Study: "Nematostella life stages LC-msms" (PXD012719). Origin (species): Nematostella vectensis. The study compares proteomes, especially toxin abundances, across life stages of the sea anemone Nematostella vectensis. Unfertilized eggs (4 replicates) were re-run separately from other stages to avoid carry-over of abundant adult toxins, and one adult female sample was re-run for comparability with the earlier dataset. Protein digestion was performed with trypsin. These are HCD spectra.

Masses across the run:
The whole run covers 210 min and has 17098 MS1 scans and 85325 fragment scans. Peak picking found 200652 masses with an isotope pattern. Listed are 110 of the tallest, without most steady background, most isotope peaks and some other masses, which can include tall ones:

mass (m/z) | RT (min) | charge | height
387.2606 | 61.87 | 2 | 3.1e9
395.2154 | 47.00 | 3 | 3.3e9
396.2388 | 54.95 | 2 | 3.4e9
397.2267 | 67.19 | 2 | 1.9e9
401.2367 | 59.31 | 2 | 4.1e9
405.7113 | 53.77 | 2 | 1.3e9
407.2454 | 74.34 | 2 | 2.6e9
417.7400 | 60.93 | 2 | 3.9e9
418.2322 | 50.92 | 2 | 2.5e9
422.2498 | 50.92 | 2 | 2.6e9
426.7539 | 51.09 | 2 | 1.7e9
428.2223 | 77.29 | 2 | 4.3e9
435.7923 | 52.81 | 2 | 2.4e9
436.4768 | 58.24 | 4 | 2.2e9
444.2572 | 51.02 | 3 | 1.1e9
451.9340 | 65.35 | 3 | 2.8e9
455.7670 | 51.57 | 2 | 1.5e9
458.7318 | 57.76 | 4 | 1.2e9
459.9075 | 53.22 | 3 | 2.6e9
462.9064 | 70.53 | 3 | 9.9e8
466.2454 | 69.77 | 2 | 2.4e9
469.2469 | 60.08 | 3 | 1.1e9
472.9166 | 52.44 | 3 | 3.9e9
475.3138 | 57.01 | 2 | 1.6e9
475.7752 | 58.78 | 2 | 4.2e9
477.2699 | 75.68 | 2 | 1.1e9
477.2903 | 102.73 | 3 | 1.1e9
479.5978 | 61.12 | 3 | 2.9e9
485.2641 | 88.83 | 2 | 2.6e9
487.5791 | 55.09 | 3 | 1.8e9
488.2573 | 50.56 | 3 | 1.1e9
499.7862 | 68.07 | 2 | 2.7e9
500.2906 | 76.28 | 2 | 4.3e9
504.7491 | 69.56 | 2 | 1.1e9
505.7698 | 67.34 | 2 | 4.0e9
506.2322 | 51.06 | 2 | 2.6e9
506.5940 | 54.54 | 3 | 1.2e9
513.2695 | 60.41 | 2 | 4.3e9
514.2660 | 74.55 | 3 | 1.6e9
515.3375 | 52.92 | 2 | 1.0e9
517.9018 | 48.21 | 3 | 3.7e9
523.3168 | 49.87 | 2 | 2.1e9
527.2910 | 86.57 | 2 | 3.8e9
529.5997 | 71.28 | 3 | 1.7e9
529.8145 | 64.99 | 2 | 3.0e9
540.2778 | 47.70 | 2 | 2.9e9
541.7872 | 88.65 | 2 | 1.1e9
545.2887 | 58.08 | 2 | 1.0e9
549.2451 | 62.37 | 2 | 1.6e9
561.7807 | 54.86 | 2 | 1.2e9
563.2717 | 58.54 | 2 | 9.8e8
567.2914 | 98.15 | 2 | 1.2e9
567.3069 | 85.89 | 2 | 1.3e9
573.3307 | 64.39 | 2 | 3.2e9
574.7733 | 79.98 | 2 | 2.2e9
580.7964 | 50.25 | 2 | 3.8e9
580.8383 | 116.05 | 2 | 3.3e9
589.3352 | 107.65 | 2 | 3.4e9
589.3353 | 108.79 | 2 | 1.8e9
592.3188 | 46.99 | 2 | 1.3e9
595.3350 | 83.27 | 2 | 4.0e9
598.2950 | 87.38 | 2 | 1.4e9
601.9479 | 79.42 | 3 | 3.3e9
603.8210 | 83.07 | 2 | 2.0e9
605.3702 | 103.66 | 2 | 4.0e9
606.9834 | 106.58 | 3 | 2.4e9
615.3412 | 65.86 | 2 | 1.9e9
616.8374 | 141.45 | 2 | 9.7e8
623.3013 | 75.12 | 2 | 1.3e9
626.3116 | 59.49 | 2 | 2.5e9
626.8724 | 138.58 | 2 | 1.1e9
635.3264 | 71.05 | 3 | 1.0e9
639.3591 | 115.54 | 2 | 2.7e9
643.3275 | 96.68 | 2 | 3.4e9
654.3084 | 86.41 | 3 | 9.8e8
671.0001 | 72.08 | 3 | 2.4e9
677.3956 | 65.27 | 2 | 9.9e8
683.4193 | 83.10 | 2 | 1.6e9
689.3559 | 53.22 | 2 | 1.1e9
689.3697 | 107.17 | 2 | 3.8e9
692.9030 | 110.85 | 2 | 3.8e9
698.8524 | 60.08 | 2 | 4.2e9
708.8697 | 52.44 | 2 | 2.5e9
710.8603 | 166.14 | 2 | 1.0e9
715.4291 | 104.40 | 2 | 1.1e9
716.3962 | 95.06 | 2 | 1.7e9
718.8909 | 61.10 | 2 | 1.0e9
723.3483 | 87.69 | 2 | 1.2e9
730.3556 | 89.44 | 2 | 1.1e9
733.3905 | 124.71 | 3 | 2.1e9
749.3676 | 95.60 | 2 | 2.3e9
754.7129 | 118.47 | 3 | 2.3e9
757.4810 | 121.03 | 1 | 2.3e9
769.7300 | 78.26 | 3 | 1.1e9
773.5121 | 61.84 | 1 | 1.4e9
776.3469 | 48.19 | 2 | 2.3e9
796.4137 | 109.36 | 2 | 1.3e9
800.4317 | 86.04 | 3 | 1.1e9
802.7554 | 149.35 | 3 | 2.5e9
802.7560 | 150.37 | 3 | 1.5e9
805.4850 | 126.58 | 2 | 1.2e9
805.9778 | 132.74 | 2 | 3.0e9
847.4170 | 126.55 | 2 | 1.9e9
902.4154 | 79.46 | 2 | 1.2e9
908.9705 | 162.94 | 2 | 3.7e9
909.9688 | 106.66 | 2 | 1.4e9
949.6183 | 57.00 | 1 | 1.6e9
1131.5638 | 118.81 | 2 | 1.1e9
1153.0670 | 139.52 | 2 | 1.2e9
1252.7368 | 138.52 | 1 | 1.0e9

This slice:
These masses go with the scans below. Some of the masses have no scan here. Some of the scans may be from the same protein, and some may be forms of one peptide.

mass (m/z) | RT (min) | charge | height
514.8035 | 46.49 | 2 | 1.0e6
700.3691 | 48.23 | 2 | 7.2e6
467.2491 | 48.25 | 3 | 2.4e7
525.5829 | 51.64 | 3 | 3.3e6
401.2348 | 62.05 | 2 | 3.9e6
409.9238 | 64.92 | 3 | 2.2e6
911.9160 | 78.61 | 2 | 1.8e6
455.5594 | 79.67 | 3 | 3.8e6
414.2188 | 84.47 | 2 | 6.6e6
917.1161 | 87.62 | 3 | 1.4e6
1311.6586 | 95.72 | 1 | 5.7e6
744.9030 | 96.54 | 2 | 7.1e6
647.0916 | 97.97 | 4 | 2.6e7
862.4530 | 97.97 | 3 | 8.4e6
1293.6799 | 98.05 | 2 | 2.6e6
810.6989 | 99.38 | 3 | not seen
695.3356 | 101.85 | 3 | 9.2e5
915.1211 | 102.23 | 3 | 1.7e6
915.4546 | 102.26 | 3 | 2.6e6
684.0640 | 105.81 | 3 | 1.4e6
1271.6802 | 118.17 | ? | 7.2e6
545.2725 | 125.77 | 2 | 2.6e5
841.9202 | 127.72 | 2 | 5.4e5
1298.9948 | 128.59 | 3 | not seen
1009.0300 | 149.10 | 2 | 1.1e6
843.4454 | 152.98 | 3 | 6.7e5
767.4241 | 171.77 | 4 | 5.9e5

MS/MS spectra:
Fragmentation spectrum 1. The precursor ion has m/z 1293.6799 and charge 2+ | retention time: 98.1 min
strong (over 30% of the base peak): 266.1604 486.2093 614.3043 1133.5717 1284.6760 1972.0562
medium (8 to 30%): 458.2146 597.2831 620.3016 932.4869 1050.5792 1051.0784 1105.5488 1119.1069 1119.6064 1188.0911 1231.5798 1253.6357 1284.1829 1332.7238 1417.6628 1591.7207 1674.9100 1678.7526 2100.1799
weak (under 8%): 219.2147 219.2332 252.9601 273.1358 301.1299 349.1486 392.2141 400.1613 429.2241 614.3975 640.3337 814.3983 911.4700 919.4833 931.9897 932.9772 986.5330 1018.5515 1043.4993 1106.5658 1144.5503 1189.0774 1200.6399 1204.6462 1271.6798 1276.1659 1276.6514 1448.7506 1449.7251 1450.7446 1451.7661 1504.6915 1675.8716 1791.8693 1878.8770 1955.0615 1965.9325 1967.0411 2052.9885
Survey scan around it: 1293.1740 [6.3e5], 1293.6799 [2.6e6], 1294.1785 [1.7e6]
Matched peaks: y5 at 620.3016, y8 at 919.4833, y9 at 1105.5488, y10 at 1204.6462, y11 at 1332.7238, y14 at 1674.9100, y17 at 1972.0562, y17²⁺ at 986.5330, y18 at 2100.1799, y18²⁺ at 1050.5792, y19²⁺ at 1119.1069, y20²⁺ at 1200.6399, b3 at 349.1486, b4 at 486.2093, b5 at 614.3043, b8 at 911.4700, b11 at 1253.6357, y17-NH3 at 1955.0615, b5-NH3 at 597.2831, b18-NH3²⁺ at 1018.5515, a4 at 458.2146, precursor-H2O²⁺ at 1284.1829, precursor-NH3²⁺ at 1284.6760, internal HK at 266.1604, internal YH-CO at 273.1358, internal YH at 301.1299, internal YHK at 429.2241, internal PSINLD at 640.3337, y18²⁺ iso1 at 1051.0784, y19²⁺ iso1 at 1119.6064
Top candidate: NAYHKPSINLDKVWSLVSEQTR selected as M+1 (90%)

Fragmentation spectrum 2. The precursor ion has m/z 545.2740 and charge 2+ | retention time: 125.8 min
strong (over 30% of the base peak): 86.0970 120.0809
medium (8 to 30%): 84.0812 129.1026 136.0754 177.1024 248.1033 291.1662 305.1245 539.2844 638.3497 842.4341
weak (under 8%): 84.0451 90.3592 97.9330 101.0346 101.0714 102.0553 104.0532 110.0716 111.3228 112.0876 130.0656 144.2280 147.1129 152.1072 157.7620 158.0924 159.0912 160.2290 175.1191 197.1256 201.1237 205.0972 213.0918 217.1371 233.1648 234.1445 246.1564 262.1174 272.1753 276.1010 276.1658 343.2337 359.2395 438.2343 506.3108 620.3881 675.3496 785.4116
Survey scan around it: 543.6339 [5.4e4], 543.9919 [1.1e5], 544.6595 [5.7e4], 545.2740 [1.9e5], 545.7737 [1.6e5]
Matched peaks: y1 at 147.1129, y2 at 234.1445, y3 at 291.1662, y4 at 438.2343, y5 at 539.2844, y6 at 638.3497, y7 at 785.4116, y8 at 842.4341, b1 at 101.0346, b2 at 248.1033, b3 at 305.1245, y1-H2O at 129.1026, internal FG-CO at 177.1024, internal VT at 201.1237, internal FG at 205.0972, immonium K-NH3 at 84.0812, immonium F at 120.0809
Top candidate: (+43.01)-GFGFVTFGSK (85%)

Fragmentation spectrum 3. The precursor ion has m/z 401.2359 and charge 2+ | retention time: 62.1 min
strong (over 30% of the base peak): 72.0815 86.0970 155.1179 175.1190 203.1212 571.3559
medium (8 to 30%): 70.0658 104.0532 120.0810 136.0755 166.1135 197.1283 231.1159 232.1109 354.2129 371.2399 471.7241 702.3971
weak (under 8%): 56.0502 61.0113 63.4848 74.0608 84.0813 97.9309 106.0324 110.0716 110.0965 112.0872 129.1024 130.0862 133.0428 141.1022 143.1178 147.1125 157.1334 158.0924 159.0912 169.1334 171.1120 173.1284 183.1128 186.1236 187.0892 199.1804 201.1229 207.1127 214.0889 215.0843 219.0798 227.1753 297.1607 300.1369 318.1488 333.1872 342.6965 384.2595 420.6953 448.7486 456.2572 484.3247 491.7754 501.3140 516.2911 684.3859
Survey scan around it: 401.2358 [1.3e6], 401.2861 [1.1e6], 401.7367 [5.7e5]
Matched peaks: y3 at 371.2399, y4 at 484.3247, y6 at 702.3971, b2 at 171.1120, b3 at 318.1488, y3-NH3 at 354.2129, b3-H2O at 300.1369, a2 at 143.1178, immonium P at 70.0658, immonium V at 72.0815, immonium L/I at 86.0970, immonium M at 104.0532, immonium R-NH3 at 112.0872
Top candidate: VAM(+15.99)LVRP (40%)

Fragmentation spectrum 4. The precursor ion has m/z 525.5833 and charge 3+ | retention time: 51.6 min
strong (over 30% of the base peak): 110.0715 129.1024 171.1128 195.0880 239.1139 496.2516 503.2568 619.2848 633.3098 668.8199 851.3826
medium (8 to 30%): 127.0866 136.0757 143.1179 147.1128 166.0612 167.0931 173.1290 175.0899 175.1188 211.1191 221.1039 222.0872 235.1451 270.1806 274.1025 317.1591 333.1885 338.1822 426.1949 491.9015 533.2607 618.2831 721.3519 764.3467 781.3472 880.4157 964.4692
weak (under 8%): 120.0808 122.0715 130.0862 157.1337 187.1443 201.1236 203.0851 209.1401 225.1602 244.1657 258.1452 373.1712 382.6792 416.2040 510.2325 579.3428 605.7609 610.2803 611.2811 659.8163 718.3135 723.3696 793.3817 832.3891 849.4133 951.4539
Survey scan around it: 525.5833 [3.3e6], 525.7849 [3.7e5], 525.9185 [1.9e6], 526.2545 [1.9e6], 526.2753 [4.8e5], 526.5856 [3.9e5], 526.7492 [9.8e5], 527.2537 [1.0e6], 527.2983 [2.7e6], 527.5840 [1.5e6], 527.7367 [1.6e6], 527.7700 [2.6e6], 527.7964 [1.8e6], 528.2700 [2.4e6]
Matched peaks: y1 at 175.1188, y3 at 333.1885, y4 at 496.2516, y5 at 633.3098, y5²⁺ at 317.1591, y6 at 764.3467, y6²⁺ at 382.6792, y7 at 851.3826, y7²⁺ at 426.1949, y8 at 964.4692, y9²⁺ at 533.2607, y11²⁺ at 619.2848, y12²⁺ at 668.8199, y13³⁺ at 491.9015, b2 at 239.1139, b3 at 338.1822, b5 at 510.2325, b6 at 611.2811, y11-H2O²⁺ at 610.2803, y12-H2O²⁺ at 659.8163, b2-H2O at 221.1039, b8-H2O at 793.3817, a2 at 211.1191, internal LS-CO at 173.1290, internal LS at 201.1236, internal GDT at 274.1025, internal VGDT at 373.1712, immonium H at 110.0715, immonium Y at 136.0757
Top candidate: THVGDTLSMHYTGR (99%)

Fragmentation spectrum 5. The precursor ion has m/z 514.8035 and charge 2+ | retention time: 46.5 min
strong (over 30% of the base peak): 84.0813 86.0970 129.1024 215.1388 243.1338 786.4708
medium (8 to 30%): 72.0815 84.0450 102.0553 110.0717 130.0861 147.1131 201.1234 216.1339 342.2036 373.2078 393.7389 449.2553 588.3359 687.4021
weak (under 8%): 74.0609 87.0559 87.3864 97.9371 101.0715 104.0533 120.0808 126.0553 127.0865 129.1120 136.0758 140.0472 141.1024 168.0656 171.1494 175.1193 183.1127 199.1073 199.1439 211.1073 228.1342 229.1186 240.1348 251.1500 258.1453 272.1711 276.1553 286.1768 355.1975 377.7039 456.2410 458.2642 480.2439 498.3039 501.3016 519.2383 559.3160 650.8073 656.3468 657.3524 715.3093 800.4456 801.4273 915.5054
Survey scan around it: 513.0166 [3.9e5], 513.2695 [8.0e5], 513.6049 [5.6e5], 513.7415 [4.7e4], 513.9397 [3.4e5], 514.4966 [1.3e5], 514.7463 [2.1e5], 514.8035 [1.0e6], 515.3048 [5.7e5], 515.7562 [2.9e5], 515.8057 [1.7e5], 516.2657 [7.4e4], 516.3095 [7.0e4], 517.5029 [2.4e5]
Matched peaks: y1 at 147.1131, y2 at 276.1553, y3 at 373.2078, y4 at 501.3016, y5 at 588.3359, y6 at 687.4021, y7 at 786.4708, y7²⁺ at 393.7389, y8 at 915.5054, y8²⁺ at 458.2642, b2 at 243.1338, b3 at 342.2036, y1-H2O at 129.1024, y1-NH3 at 130.0861, y2-H2O at 258.1453, y3-H2O at 355.1975, y8-H2O²⁺ at 449.2553, a2 at 215.1388, internal VV-CO at 171.1494, internal VV at 199.1439, internal EV-CO at 201.1234, internal EV-H2O at 211.1073, internal SK at 216.1339, internal EV at 229.1186, internal VVS at 286.1768, immonium V at 72.0815, immonium E-H2O at 84.0450, immonium K-NH3 at 84.0813, immonium L/I at 86.0970, immonium E at 102.0553
Top candidate: IEVVSKPEK (99%)

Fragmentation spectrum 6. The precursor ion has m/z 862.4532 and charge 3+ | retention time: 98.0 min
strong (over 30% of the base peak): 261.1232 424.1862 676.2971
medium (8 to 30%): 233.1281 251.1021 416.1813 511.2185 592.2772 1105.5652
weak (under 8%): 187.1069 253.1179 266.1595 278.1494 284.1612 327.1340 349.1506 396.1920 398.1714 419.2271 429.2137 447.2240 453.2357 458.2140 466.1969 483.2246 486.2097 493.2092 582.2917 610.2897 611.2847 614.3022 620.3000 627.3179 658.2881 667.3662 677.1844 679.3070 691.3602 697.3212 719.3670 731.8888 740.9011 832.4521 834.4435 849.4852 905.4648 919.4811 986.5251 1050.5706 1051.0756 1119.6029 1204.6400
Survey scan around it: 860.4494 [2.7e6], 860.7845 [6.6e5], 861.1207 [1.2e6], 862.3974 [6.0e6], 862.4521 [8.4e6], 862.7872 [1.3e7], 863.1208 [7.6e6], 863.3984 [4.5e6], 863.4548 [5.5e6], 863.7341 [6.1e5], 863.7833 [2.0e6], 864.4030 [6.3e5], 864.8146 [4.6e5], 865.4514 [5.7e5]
Matched peaks: y5 at 620.3000, y6 at 719.3670, y7 at 832.4521, y8 at 919.4811, y9 at 1105.5652, y10 at 1204.6400, y17²⁺ at 986.5251, y18²⁺ at 1050.5706, b3 at 349.1506, b4 at 486.2097, b5 at 614.3022, b11²⁺ at 627.3179, b12²⁺ at 691.3602, b13²⁺ at 740.9011, b13-H2O²⁺ at 731.8888, a4 at 458.2140, y18²⁺ iso1 at 1051.0756
Top candidate: NAYHKPSINLDKVWSLVSEQTR (90%)

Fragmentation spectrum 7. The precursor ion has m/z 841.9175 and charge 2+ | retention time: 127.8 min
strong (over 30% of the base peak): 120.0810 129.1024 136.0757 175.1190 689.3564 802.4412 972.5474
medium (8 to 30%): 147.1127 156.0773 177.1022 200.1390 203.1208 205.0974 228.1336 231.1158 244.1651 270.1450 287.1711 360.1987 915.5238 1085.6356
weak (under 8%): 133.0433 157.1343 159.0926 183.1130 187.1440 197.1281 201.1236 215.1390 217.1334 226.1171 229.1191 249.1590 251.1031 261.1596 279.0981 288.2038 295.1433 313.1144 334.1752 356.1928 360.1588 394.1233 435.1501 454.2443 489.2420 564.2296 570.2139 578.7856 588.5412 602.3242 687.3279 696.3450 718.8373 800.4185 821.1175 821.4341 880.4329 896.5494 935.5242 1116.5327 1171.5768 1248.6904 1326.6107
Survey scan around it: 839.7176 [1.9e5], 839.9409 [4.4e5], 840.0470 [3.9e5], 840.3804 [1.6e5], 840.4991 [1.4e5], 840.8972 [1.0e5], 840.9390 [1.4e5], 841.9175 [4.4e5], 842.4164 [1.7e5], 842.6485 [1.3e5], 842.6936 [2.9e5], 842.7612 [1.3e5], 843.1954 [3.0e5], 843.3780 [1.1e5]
Matched peaks: y1 at 175.1190, y3 at 360.1987, y4 at 489.2420, y5 at 602.3242, y6 at 689.3564, y7 at 802.4412, y8 at 915.5238, y9 at 972.5474, y10 at 1085.6356, y11 at 1248.6904, b2 at 205.0974, b4 at 435.1501, a2 at 177.1022, internal IS-H2O at 183.1130, internal IS at 201.1236, internal DY-CO at 251.1031, internal DY at 279.0981, internal YLG at 334.1752, internal DDY at 394.1233, immonium F at 120.0810, immonium Y at 136.0757
Top candidate: GFDDYLGIISLEGQR (90%)

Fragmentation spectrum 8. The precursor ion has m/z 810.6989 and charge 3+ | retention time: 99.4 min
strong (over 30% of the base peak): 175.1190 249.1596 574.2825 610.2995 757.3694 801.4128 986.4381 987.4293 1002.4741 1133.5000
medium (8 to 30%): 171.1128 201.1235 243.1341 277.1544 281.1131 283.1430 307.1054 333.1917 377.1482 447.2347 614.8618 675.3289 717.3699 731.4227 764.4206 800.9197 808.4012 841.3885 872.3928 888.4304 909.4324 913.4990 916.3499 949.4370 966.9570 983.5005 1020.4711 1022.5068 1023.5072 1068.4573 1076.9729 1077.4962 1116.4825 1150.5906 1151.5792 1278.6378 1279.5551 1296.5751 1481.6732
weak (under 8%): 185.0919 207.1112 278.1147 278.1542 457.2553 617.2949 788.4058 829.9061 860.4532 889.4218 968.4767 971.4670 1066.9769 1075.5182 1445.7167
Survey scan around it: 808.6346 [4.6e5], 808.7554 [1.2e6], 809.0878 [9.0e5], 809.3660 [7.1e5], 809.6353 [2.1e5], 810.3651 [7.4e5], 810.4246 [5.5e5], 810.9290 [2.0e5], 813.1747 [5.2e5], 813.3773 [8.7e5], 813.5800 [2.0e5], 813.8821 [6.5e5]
Matched peaks: y2 at 333.1917, y3 at 447.2347, y4 at 610.2995, y5 at 757.3694, y6 at 872.3928, y7 at 986.4381, y17²⁺ at 1076.9729, b2 at 277.1544, b8 at 949.4370, b11 at 1296.5751, y17-NH3²⁺ at 1068.4573, b10-NH3 at 1116.4825, b11-NH3 at 1279.5551, a2 at 249.1596, internal FND at 377.1482
Top candidate: LYNNDKNSPSYFNDFYNWK selected as M+1 (99%)

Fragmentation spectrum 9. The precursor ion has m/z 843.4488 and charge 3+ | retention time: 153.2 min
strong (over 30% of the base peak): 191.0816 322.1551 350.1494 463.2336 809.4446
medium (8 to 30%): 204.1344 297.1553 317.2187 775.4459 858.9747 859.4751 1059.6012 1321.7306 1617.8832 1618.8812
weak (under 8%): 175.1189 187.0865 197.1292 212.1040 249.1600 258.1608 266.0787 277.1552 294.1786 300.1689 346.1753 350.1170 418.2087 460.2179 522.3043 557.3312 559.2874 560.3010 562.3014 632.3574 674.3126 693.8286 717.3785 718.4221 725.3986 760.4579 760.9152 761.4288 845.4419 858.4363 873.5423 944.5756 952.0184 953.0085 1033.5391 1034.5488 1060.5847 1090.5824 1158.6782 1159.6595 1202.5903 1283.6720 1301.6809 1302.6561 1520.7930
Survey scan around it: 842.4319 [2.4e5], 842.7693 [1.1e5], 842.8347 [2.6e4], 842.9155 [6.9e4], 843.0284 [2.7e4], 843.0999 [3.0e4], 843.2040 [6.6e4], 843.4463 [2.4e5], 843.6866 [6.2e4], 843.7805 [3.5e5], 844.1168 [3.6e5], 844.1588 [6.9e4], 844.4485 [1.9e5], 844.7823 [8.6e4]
Matched peaks: y2 at 204.1344, y3 at 317.2187, y6 at 632.3574, y7 at 760.4579, y8 at 873.5423, y9 at 944.5756, y10 at 1059.6012, y11 at 1158.6782, y12 at 1321.7306, y13²⁺ at 725.3986, y14²⁺ at 760.9152, y15 at 1617.8832, y15²⁺ at 809.4446, y16²⁺ at 858.9747, y17²⁺ at 952.0184, y18²⁺ at 1033.5391, b2 at 350.1494, b3 at 463.2336, a2 at 322.1551, internal VP at 197.1292, internal IY-CO at 249.1600, internal IY at 277.1552, internal PAQ at 297.1553, internal WI at 300.1689, internal PAQY at 460.2179, internal PAQYV at 559.2874, internal IYWV at 562.3014, internal PAQYVD at 674.3126, y16²⁺ iso1 at 859.4751, y15 iso1 at 1618.8812
Top candidate: YWIYWVPAQYVDAIKDTVLGK (99%)

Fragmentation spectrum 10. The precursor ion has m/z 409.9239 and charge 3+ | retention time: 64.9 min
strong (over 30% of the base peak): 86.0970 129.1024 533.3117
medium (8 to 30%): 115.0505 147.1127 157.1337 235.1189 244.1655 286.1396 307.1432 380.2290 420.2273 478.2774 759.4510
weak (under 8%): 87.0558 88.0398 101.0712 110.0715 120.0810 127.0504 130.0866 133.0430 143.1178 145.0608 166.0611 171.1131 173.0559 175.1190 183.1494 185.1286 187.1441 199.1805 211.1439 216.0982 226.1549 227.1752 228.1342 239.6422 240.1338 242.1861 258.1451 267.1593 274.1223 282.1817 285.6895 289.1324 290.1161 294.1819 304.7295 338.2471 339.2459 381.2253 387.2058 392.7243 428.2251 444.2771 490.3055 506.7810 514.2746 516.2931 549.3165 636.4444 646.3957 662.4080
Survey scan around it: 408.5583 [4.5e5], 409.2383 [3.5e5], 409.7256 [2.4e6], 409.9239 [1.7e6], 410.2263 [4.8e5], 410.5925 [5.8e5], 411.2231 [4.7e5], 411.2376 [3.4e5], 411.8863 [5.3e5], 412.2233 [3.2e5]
Matched peaks: no assignments
Top candidate: unidentified

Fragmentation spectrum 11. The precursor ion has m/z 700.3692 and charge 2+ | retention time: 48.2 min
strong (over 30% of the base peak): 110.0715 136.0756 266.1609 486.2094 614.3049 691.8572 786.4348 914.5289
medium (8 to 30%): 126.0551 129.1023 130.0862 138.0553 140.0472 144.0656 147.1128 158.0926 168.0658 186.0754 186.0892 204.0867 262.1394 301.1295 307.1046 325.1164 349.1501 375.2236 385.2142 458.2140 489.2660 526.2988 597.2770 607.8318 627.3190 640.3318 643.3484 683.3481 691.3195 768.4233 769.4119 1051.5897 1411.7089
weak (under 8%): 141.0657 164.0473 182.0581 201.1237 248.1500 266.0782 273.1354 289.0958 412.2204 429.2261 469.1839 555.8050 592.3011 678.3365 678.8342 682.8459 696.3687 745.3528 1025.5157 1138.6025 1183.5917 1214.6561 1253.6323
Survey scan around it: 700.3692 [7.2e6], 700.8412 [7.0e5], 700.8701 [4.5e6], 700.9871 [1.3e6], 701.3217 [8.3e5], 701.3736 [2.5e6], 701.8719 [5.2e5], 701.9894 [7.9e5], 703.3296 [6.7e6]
Compared with scan 6, this peptide measures about 1185.61 Da lighter. Shared peaks include scan 6's b3, b4, b5 and b11²⁺.
Matched peaks: y1 at 147.1128, y2 at 262.1394, y3 at 375.2236, y4 at 489.2660, y7 at 786.4348, y8 at 914.5289, y9 at 1051.5897, y9²⁺ at 526.2988, y10 at 1214.6561, y10²⁺ at 607.8318, y11²⁺ at 643.3484, b2 at 186.0892, b3 at 349.1501, b4 at 486.2094, b5 at 614.3049, b9 at 1025.5157, b10 at 1138.6025, b11 at 1253.6323, b11²⁺ at 627.3190, y1-H2O at 129.1023, y1-NH3 at 130.0862, y7-H2O at 768.4233, y7-NH3 at 769.4119, b4-NH3 at 469.1839, b5-NH3 at 597.2770, a2 at 158.0926, a4 at 458.2140, precursor-NH3²⁺ at 691.8572, internal SI at 201.1237, internal HK at 266.1609, internal YH-CO at 273.1354, internal YH at 301.1295, internal PSIN at 412.2204, internal YHK at 429.2261, internal PSINLD at 640.3318, immonium H at 110.0715, immonium Y at 136.0756
Top candidate: NAYHKPSINLDK (99%)

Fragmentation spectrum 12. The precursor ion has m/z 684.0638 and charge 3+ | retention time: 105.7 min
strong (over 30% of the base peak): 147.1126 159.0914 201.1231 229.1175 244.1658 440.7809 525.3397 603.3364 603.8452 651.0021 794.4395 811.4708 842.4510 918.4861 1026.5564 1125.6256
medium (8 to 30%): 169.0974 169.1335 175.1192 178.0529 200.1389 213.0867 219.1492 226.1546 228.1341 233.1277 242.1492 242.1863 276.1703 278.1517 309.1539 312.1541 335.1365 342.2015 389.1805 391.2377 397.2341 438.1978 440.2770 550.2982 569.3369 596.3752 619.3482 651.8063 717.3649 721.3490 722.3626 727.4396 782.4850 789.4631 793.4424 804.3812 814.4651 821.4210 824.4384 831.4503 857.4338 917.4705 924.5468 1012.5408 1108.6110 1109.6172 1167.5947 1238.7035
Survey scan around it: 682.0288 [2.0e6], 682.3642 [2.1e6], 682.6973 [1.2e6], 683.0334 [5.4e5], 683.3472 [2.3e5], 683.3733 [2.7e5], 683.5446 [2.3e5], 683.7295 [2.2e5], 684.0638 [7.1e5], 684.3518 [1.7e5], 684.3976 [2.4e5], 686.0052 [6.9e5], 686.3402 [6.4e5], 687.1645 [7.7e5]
Matched peaks: y1 at 147.1126, y2 at 244.1658, y5 at 525.3397, y6 at 596.3752, y7²⁺ at 342.2015, y8 at 811.4708, y9 at 924.5468, y18³⁺ at 603.3364, b2 at 242.1863, b7 at 727.4396, b10 at 1026.5564, b11 at 1125.6256, b12 at 1238.7035, y2-H2O at 226.1546, y8-H2O at 793.4424, y8-NH3 at 794.4395, y8-H2O²⁺ at 397.2341, b3-H2O²⁺ at 169.1335, b11-NH3 at 1108.6110, internal PDV at 312.1541, b11-NH3 iso1 at 1109.6172
Top candidate: LKIGPFASPDVIQSAPALPK selected as M+1 (99%)

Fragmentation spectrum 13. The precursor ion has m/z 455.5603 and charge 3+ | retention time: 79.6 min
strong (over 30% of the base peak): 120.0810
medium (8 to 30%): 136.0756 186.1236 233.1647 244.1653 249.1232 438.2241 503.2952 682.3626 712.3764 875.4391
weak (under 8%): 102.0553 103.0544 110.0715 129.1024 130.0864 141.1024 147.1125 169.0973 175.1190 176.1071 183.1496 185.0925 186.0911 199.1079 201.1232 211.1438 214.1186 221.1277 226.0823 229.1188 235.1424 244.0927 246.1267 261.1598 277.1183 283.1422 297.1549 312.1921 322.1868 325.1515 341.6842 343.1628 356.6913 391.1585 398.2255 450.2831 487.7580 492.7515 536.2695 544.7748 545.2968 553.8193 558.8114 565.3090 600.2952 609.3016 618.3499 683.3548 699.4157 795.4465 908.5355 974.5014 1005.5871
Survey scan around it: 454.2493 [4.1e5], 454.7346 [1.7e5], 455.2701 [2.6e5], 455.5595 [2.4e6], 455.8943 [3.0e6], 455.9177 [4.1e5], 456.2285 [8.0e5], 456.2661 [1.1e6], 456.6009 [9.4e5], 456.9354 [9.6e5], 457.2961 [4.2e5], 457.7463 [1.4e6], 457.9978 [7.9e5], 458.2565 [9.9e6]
Matched peaks: y1 at 175.1190, y2 at 322.1868, y3 at 450.2831, y4 at 565.3090, y5 at 712.3764, y5²⁺ at 356.6913, y6 at 875.4391, y6²⁺ at 438.2241, y7 at 974.5014, y7²⁺ at 487.7580, y8²⁺ at 544.7748, y9²⁺ at 609.3016, b2 at 277.1183, b3 at 391.1585, y8-NH3²⁺ at 536.2695, y9-H2O²⁺ at 600.2952, a2 at 249.1232, internal NV-CO at 186.1236, internal NV at 214.1186, internal EN-H2O at 226.0823, internal EN at 244.0927, internal ENV-H2O at 325.1515, internal ENV at 343.1628, immonium E at 102.0553, immonium F at 120.0810, immonium Y at 136.0756
Top candidate: FENVYFDKFR (99%)

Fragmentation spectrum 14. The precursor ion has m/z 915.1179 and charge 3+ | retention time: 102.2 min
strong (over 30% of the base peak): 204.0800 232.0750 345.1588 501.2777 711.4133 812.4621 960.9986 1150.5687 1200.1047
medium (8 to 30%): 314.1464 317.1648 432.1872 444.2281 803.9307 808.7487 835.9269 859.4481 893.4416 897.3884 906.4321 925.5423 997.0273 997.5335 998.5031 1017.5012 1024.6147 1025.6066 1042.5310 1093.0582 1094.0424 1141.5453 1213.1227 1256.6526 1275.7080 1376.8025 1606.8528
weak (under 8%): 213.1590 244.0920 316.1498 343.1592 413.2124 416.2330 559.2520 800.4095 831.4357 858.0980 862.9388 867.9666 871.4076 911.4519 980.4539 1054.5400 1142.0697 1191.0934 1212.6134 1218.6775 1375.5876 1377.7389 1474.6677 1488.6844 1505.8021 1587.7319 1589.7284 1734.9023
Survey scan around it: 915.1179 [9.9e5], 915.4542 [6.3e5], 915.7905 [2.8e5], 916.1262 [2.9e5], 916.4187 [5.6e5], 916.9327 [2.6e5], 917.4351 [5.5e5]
Matched peaks: y5 at 501.2777, y7 at 711.4133, y8 at 812.4621, y9 at 925.5423, y10 at 1024.6147, y13 at 1275.7080, y15 at 1505.8021, y16 at 1606.8528, y16²⁺ at 803.9307, y17 at 1734.9023, y17²⁺ at 867.9666, y18²⁺ at 960.9986, y19²⁺ at 1042.5310, y20²⁺ at 1093.0582, y21²⁺ at 1150.5687, y22²⁺ at 1200.1047, y22³⁺ at 800.4095, y23²⁺ at 1256.6526, b2 at 232.0750, b3 at 345.1588, b4 at 444.2281, b5 at 559.2520, y17-NH3²⁺ at 859.4481, y22-H2O²⁺ at 1191.0934, a2 at 204.0800, a3 at 317.1648, a4 at 416.2330, internal IV at 213.1590, internal VDT at 316.1498
Top candidate: C(+57.02)AIVDTYWQTETGGHVITPLPGATR (99%)

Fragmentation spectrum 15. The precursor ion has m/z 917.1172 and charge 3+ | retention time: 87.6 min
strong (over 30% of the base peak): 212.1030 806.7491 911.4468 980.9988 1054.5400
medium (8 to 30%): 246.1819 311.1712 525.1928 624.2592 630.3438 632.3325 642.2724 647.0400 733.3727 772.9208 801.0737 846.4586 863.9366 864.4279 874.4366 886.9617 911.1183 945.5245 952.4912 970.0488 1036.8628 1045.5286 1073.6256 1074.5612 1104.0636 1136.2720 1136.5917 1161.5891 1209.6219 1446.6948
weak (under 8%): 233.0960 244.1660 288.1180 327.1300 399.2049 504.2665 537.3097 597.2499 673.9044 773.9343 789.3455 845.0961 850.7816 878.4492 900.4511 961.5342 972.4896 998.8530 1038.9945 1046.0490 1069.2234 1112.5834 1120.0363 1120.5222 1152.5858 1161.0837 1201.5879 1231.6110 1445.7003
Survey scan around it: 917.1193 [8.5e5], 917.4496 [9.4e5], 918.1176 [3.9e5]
Matched peaks: y2 at 246.1819, y4 at 504.2665, y5 at 632.3325, y6 at 733.3727, y7 at 846.4586, y8 at 945.5245, y9 at 1073.6256, y9²⁺ at 537.3097, y13²⁺ at 772.9208, y15²⁺ at 886.9617, y16²⁺ at 952.4912, y17²⁺ at 980.9988, y18²⁺ at 1054.5400, y19²⁺ at 1104.0636, y20²⁺ at 1161.0837, y21²⁺ at 1209.6219, y21³⁺ at 806.7491, y22³⁺ at 845.0961, b6 at 642.2724, b7 at 789.3455, y15-NH3²⁺ at 878.4492, y17-NH3²⁺ at 972.4896, y18-H2O²⁺ at 1045.5286, y20-NH3²⁺ at 1152.5858, b5-H2O at 525.1928, b6-H2O at 624.2592, precursor-H2O³⁺ at 911.1183, precursor-NH3³⁺ at 911.4468, internal PN at 212.1030, internal PNV at 311.1712, internal DPN at 327.1300, y20²⁺ iso1 at 1161.5891
Top candidate: ESDPNVFGMIDKNNDKVLTQEEVK (99%)

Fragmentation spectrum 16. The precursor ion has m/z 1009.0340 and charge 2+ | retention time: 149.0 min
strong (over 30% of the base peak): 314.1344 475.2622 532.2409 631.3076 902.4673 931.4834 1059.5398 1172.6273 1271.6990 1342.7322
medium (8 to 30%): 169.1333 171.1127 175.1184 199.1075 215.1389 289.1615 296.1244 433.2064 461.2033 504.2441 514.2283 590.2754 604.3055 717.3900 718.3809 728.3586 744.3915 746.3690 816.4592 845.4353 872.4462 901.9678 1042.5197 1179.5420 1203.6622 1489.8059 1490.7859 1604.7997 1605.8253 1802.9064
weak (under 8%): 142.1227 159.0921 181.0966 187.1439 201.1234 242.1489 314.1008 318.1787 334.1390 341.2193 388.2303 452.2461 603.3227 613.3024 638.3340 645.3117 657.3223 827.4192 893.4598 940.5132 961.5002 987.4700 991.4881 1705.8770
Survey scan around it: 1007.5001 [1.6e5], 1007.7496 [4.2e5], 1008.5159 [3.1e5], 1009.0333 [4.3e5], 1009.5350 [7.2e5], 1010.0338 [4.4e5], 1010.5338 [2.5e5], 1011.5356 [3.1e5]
Matched peaks: y1 at 175.1184, y2 at 289.1615, y3 at 388.2303, y4 at 475.2622, y5 at 604.3055, y6 at 717.3900, y7 at 816.4592, y8 at 931.4834, y9 at 1059.5398, y10 at 1172.6273, y11 at 1271.6990, y12 at 1342.7322, y13 at 1489.8059, y15 at 1705.8770, y16²⁺ at 901.9678, b2 at 215.1389, b7 at 746.3690, b8 at 845.4353, y9-NH3 at 1042.5197, y16-NH3²⁺ at 893.4598, b6-H2O at 657.3223, b7-H2O at 728.3586, b9-H2O at 940.5132, a2 at 187.1439, a7 at 718.3809, internal AV at 171.1127, internal TP-H2O at 181.0966, internal TP at 199.1075, internal LQ at 242.1489, internal PTD-H2O at 296.1244, internal PTD at 314.1344, internal FAV at 318.1787, internal DFA at 334.1390, internal VLQ at 341.2193, internal DFAV at 433.2064, internal PTDF at 461.2033, internal PTDFA at 532.2409, internal PTDFAV at 631.3076, y16²⁺ iso1 at 902.4673
Top candidate: LTPTDFAVLQDVLESVNR (99%)

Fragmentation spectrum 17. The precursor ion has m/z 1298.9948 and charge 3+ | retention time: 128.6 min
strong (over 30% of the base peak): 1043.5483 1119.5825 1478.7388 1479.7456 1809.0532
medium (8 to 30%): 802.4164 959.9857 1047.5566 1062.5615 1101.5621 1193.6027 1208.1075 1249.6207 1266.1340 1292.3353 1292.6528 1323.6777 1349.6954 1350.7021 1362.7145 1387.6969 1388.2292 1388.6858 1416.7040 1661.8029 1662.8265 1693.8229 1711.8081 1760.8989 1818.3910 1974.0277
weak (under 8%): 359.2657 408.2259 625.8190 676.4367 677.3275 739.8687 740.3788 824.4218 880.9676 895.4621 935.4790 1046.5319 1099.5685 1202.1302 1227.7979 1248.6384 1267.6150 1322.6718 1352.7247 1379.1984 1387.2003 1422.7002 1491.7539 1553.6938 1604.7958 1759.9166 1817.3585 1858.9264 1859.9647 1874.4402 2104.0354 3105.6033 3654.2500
Matched peaks: y3 at 359.2657, y6 at 676.4367, y9 at 1062.5615, y10 at 1119.5825, y11 at 1248.6384, y14 at 1604.7958, y15 at 1661.8029, y16²⁺ at 895.4621, y17²⁺ at 959.9857, b8 at 802.4164, b10 at 1046.5319, b11 at 1193.6027, b12²⁺ at 625.8190, b13 at 1349.6954, b14 at 1478.7388, b14²⁺ at 739.8687, b17 at 1759.9166, b19 at 1974.0277, b24²⁺ at 1266.1340, b25²⁺ at 1322.6718, b26²⁺ at 1387.2003, y10-H2O at 1101.5621, y33-NH3²⁺ at 1760.8989, precursor-NH3³⁺ at 1292.3353, internal PFFGVE at 677.3275, b13 iso1 at 1350.7021, b26²⁺ iso1 at 1387.6969, b14 iso1 at 1479.7456
Top candidate: TRPGAATFPFFGVEPAIVDEKGNELEGPC(+57.02)EGFLVIK selected as M+3 (90%)

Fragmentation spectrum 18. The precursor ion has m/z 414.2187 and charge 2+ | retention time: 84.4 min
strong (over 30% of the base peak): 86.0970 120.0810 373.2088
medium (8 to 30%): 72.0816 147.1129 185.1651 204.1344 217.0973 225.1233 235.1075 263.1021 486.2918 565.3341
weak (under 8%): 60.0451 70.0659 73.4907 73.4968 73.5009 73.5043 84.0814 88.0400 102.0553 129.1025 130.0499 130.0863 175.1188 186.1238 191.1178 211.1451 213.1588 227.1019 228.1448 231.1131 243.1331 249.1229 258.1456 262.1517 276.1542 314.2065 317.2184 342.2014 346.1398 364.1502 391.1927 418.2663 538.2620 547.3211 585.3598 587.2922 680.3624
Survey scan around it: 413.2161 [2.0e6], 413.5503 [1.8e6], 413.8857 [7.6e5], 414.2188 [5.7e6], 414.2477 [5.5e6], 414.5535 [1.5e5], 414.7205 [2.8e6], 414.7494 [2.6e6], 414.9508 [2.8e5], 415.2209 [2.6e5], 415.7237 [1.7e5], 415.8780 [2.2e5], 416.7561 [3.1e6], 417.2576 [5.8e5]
Matched peaks: y1 at 147.1129, y2 at 204.1344, y3 at 317.2184, y4 at 418.2663, y5 at 565.3341, y6 at 680.3624, b2 at 263.1021, y1-H2O at 129.1025, y1-NH3 at 130.0863, y2-H2O at 186.1238, y5-H2O at 547.3211, a2 at 235.1075, internal FT-H2O at 231.1131, internal FT at 249.1229, internal DFT-H2O at 346.1398, internal DFT at 364.1502, immonium K-NH3 at 84.0814, immonium L/I at 86.0970, immonium D at 88.0400, immonium F at 120.0810
Top candidate: FDFTLGK (99%)

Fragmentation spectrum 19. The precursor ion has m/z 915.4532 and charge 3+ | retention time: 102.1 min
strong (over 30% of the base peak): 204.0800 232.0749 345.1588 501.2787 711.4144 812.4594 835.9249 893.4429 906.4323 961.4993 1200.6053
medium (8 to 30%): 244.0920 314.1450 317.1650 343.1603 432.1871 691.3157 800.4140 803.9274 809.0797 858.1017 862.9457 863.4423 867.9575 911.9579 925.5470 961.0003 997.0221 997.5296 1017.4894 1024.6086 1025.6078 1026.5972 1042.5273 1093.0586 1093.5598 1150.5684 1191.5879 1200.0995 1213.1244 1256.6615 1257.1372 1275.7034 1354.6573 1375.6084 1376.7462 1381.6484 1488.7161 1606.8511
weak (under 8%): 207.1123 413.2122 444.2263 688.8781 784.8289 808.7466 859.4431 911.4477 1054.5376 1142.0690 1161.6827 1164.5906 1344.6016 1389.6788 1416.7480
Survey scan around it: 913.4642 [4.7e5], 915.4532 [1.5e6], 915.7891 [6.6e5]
Matched peaks: y5 at 501.2787, y7 at 711.4144, y8 at 812.4594, y9 at 925.5470, y10 at 1024.6086, y11 at 1161.6827, y13 at 1275.7034, y14 at 1376.7462, y14²⁺ at 688.8781, y16 at 1606.8511, y16²⁺ at 803.9274, y17²⁺ at 867.9575, y18²⁺ at 961.0003, y19²⁺ at 1042.5273, y20²⁺ at 1093.0586, y21²⁺ at 1150.5684, y22²⁺ at 1200.0995, b2 at 232.0749, b3 at 345.1588, b4 at 444.2263, y17-NH3²⁺ at 859.4431, y21-NH3²⁺ at 1142.0690, y22-NH3²⁺ at 1191.5879, a2 at 204.0800, a3 at 317.1650, y18²⁺ iso1 at 961.4993, y10 iso1 at 1025.6078, y20²⁺ iso1 at 1093.5598, y22²⁺ iso1 at 1200.6053
Top candidate: C(+57.02)AIVDTYWQTETGGHVITPLPGATR selected as M+1 (99%)

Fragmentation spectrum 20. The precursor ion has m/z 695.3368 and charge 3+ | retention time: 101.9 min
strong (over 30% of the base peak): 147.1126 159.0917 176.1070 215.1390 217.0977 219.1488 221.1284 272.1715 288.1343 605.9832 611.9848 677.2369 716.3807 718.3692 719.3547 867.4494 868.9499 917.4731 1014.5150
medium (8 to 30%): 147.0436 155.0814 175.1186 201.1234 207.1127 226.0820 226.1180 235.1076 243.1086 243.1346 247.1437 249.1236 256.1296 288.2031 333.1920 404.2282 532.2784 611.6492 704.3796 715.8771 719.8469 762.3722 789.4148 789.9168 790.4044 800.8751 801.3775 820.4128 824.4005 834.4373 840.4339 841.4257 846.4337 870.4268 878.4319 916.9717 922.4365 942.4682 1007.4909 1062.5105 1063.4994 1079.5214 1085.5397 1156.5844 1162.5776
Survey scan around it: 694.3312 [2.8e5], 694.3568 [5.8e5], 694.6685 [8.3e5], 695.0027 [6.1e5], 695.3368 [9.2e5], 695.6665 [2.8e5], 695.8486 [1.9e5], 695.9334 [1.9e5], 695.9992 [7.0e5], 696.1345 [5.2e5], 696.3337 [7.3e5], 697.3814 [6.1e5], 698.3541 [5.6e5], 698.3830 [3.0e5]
Matched peaks: no assignments
Top candidate: no peptide assigned

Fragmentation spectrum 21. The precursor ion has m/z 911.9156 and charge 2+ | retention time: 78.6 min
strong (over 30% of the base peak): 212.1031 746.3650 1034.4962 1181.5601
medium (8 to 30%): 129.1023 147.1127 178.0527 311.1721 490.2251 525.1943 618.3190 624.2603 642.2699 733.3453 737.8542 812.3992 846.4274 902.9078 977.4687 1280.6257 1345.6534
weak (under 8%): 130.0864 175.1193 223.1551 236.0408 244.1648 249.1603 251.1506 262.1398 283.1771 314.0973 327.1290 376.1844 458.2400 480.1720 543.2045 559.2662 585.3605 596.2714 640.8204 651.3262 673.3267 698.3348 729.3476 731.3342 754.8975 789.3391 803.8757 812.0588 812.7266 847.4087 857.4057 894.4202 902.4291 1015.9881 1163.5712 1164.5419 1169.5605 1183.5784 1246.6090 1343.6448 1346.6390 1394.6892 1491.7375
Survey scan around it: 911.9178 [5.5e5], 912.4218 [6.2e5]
Against scan 15, this peptide measures about 926.51 Da lighter. Recurring here: that scan's b6 and b7. Moved by the same mass, divided by the ion's charge: that scan's y9 to 147.1127 (y1 here), y19²⁺ to 640.8204 (y11²⁺ here), y21²⁺ to 746.3650 (y13²⁺ here).
Matched peaks: y1 at 147.1127, y2 at 262.1398, y3 at 376.1844, y4 at 490.2251, y5 at 618.3190, y6 at 733.3453, y7 at 846.4274, y8 at 977.4687, y9 at 1034.4962, y10 at 1181.5601, y11 at 1280.6257, y11²⁺ at 640.8204, y12 at 1394.6892, y13 at 1491.7375, y13²⁺ at 746.3650, y14²⁺ at 803.8757, b5 at 543.2045, b6 at 642.2699, b7 at 789.3391, y1-H2O at 129.1023, y1-NH3 at 130.0864, y10-NH3 at 1164.5419, y13-NH3²⁺ at 737.8542, b3-H2O at 314.0973, b5-H2O at 525.1943, b6-H2O at 624.2603, precursor-H2O²⁺ at 902.9078, internal PN at 212.1031, internal PNV at 311.1721, internal DPN at 327.1290, internal PNVF at 458.2400
Top candidate: ESDPNVFGMIDKNNDK (99%)

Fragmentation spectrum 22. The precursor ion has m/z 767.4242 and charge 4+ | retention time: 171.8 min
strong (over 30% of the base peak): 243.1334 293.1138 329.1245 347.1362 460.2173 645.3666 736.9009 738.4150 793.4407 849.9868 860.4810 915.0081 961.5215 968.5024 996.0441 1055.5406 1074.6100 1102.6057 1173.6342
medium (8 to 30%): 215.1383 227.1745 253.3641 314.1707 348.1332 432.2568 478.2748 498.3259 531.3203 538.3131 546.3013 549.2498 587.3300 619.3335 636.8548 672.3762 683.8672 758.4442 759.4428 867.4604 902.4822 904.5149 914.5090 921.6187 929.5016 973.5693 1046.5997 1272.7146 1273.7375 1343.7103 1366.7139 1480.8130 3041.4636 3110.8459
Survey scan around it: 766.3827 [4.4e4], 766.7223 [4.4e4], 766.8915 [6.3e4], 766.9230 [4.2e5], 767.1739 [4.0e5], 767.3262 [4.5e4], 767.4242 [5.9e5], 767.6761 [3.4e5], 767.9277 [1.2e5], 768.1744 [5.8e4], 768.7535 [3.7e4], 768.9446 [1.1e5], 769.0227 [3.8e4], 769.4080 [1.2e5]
Matched peaks: y3 at 432.2568, y4 at 531.3203, y6 at 759.4428, y7 at 860.4810, y8 at 973.5693, y9 at 1102.6057, y10 at 1173.6342, y10²⁺ at 587.3300, y11 at 1272.7146, y11²⁺ at 636.8548, y12²⁺ at 672.3762, y13²⁺ at 736.9009, y14²⁺ at 793.4407, y15²⁺ at 849.9868, y16²⁺ at 914.5090, y17²⁺ at 996.0441, b8 at 904.5149, b9 at 961.5215, b10 at 1074.6100, b11²⁺ at 619.3335, b12 at 1366.7139, b12²⁺ at 683.8672, y8-H2O²⁺ at 478.2748, internal IT at 215.1383, internal II at 227.1745, internal EI at 243.1334, internal YE at 293.1138, internal IEA at 314.1707, y16²⁺ iso1 at 915.0081
Top candidate: VAFRPLYGGLYEIIEAVAEITEVVKER selected as M+2 (99%)

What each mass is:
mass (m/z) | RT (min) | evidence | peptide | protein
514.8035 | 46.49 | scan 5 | IEVVSKPEK | peptidylprolyl isomerase (A7RLX5)
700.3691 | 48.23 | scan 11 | NAYHKPSINLDK | Large ribosomal subunit protein uL15 (A7RLF6)
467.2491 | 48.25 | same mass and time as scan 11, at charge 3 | NAYHKPSINLDK | Large ribosomal subunit protein uL15 (A7RLF6)
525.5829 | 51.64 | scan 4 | THVGDTLSMHYTGR | peptidylprolyl isomerase (A7RLX5)
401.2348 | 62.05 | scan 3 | VAM(+15.99)LVRP (only a guess) | DED domain-containing protein (A7RJV4), if the peptide is right
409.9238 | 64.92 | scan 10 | unassigned | -
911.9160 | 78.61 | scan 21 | ESDPNVFGMIDKNNDK | peptidylprolyl isomerase (A7RLX5)
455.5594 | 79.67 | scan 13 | FENVYFDKFR | acetate--CoA ligase (A7S2B4)
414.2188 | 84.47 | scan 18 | FDFTLGK | peptidylprolyl isomerase (A7RLX5)
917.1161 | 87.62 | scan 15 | ESDPNVFGMIDKNNDKVLTQEEVK | peptidylprolyl isomerase (A7RLX5)
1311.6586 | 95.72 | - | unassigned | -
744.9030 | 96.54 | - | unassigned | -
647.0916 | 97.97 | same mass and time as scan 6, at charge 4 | NAYHKPSINLDKVWSLVSEQTR | Large ribosomal subunit protein uL15 (A7RLF6)
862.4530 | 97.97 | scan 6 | NAYHKPSINLDKVWSLVSEQTR | Large ribosomal subunit protein uL15 (A7RLF6)
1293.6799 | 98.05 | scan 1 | NAYHKPSINLDKVWSLVSEQTR selected as M+1 | Large ribosomal subunit protein uL15 (A7RLF6)
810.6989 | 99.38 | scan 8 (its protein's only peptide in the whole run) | LYNNDKNSPSYFNDFYNWK selected as M+1 | Phytanoyl-CoA dioxygenase (A7RHI1) (rests on one peptide)
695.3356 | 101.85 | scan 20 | unassigned | -
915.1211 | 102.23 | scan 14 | C(+57.02)AIVDTYWQTETGGHVITPLPGATR | acetate--CoA ligase (A7S2B4)
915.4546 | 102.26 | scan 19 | C(+57.02)AIVDTYWQTETGGHVITPLPGATR selected as M+1 | acetate--CoA ligase (A7S2B4)
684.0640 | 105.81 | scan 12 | LKIGPFASPDVIQSAPALPK selected as M+1 | acetate--CoA ligase (A7S2B4)
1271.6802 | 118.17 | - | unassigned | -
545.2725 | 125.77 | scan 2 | (+43.01)-GFGFVTFGSK | RRM domain-containing protein (A7T2U1)
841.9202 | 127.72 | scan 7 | GFDDYLGIISLEGQR | DED domain-containing protein (A7RJV4)
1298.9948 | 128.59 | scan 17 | TRPGAATFPFFGVEPAIVDEKGNELEGPC(+57.02)EGFLVIK selected as M+3 | acetate--CoA ligase (A7S2B4)
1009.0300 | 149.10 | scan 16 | LTPTDFAVLQDVLESVNR | DED domain-containing protein (A7RJV4)
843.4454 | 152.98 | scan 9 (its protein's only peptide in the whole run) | YWIYWVPAQYVDAIKDTVLGK | Ubiquitin-like domain-containing protein (A7RUD6) (rests on one peptide)
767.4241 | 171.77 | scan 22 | VAFRPLYGGLYEIIEAVAEITEVVKER selected as M+2 | DED domain-containing protein (A7RJV4)

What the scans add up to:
- Scans 1, 6 and 11: 2 peptides of Large ribosomal subunit protein uL15 (NEMVEDRAFT_v1g85854, A7RLF6). These scans cover residues 52-73 of its 134 residues.
- Scans 4, 5, 15, 18 and 21: 5 peptides of peptidylprolyl isomerase (NEMVEDRAFT_v1g236459, A7RLX5). These scans cover residues 29-37, 42-55, 72-78 and 137-160 of its 209 residues.
- Scans 7, 16 and 22: 3 peptides of DED domain-containing protein (NEMVEDRAFT_v1g238813, A7RJV4). These scans cover residues 57-74, 384-410 and 545-559 of its 595 residues. Scan 3 may belong here too.
- Scans 12, 13, 14, 17 and 19: 4 peptides of acetate--CoA ligase (NEMVEDRAFT_v1g184779, A7S2B4). These scans cover residues 445-505, 522-531 and 623-642 of its 690 residues.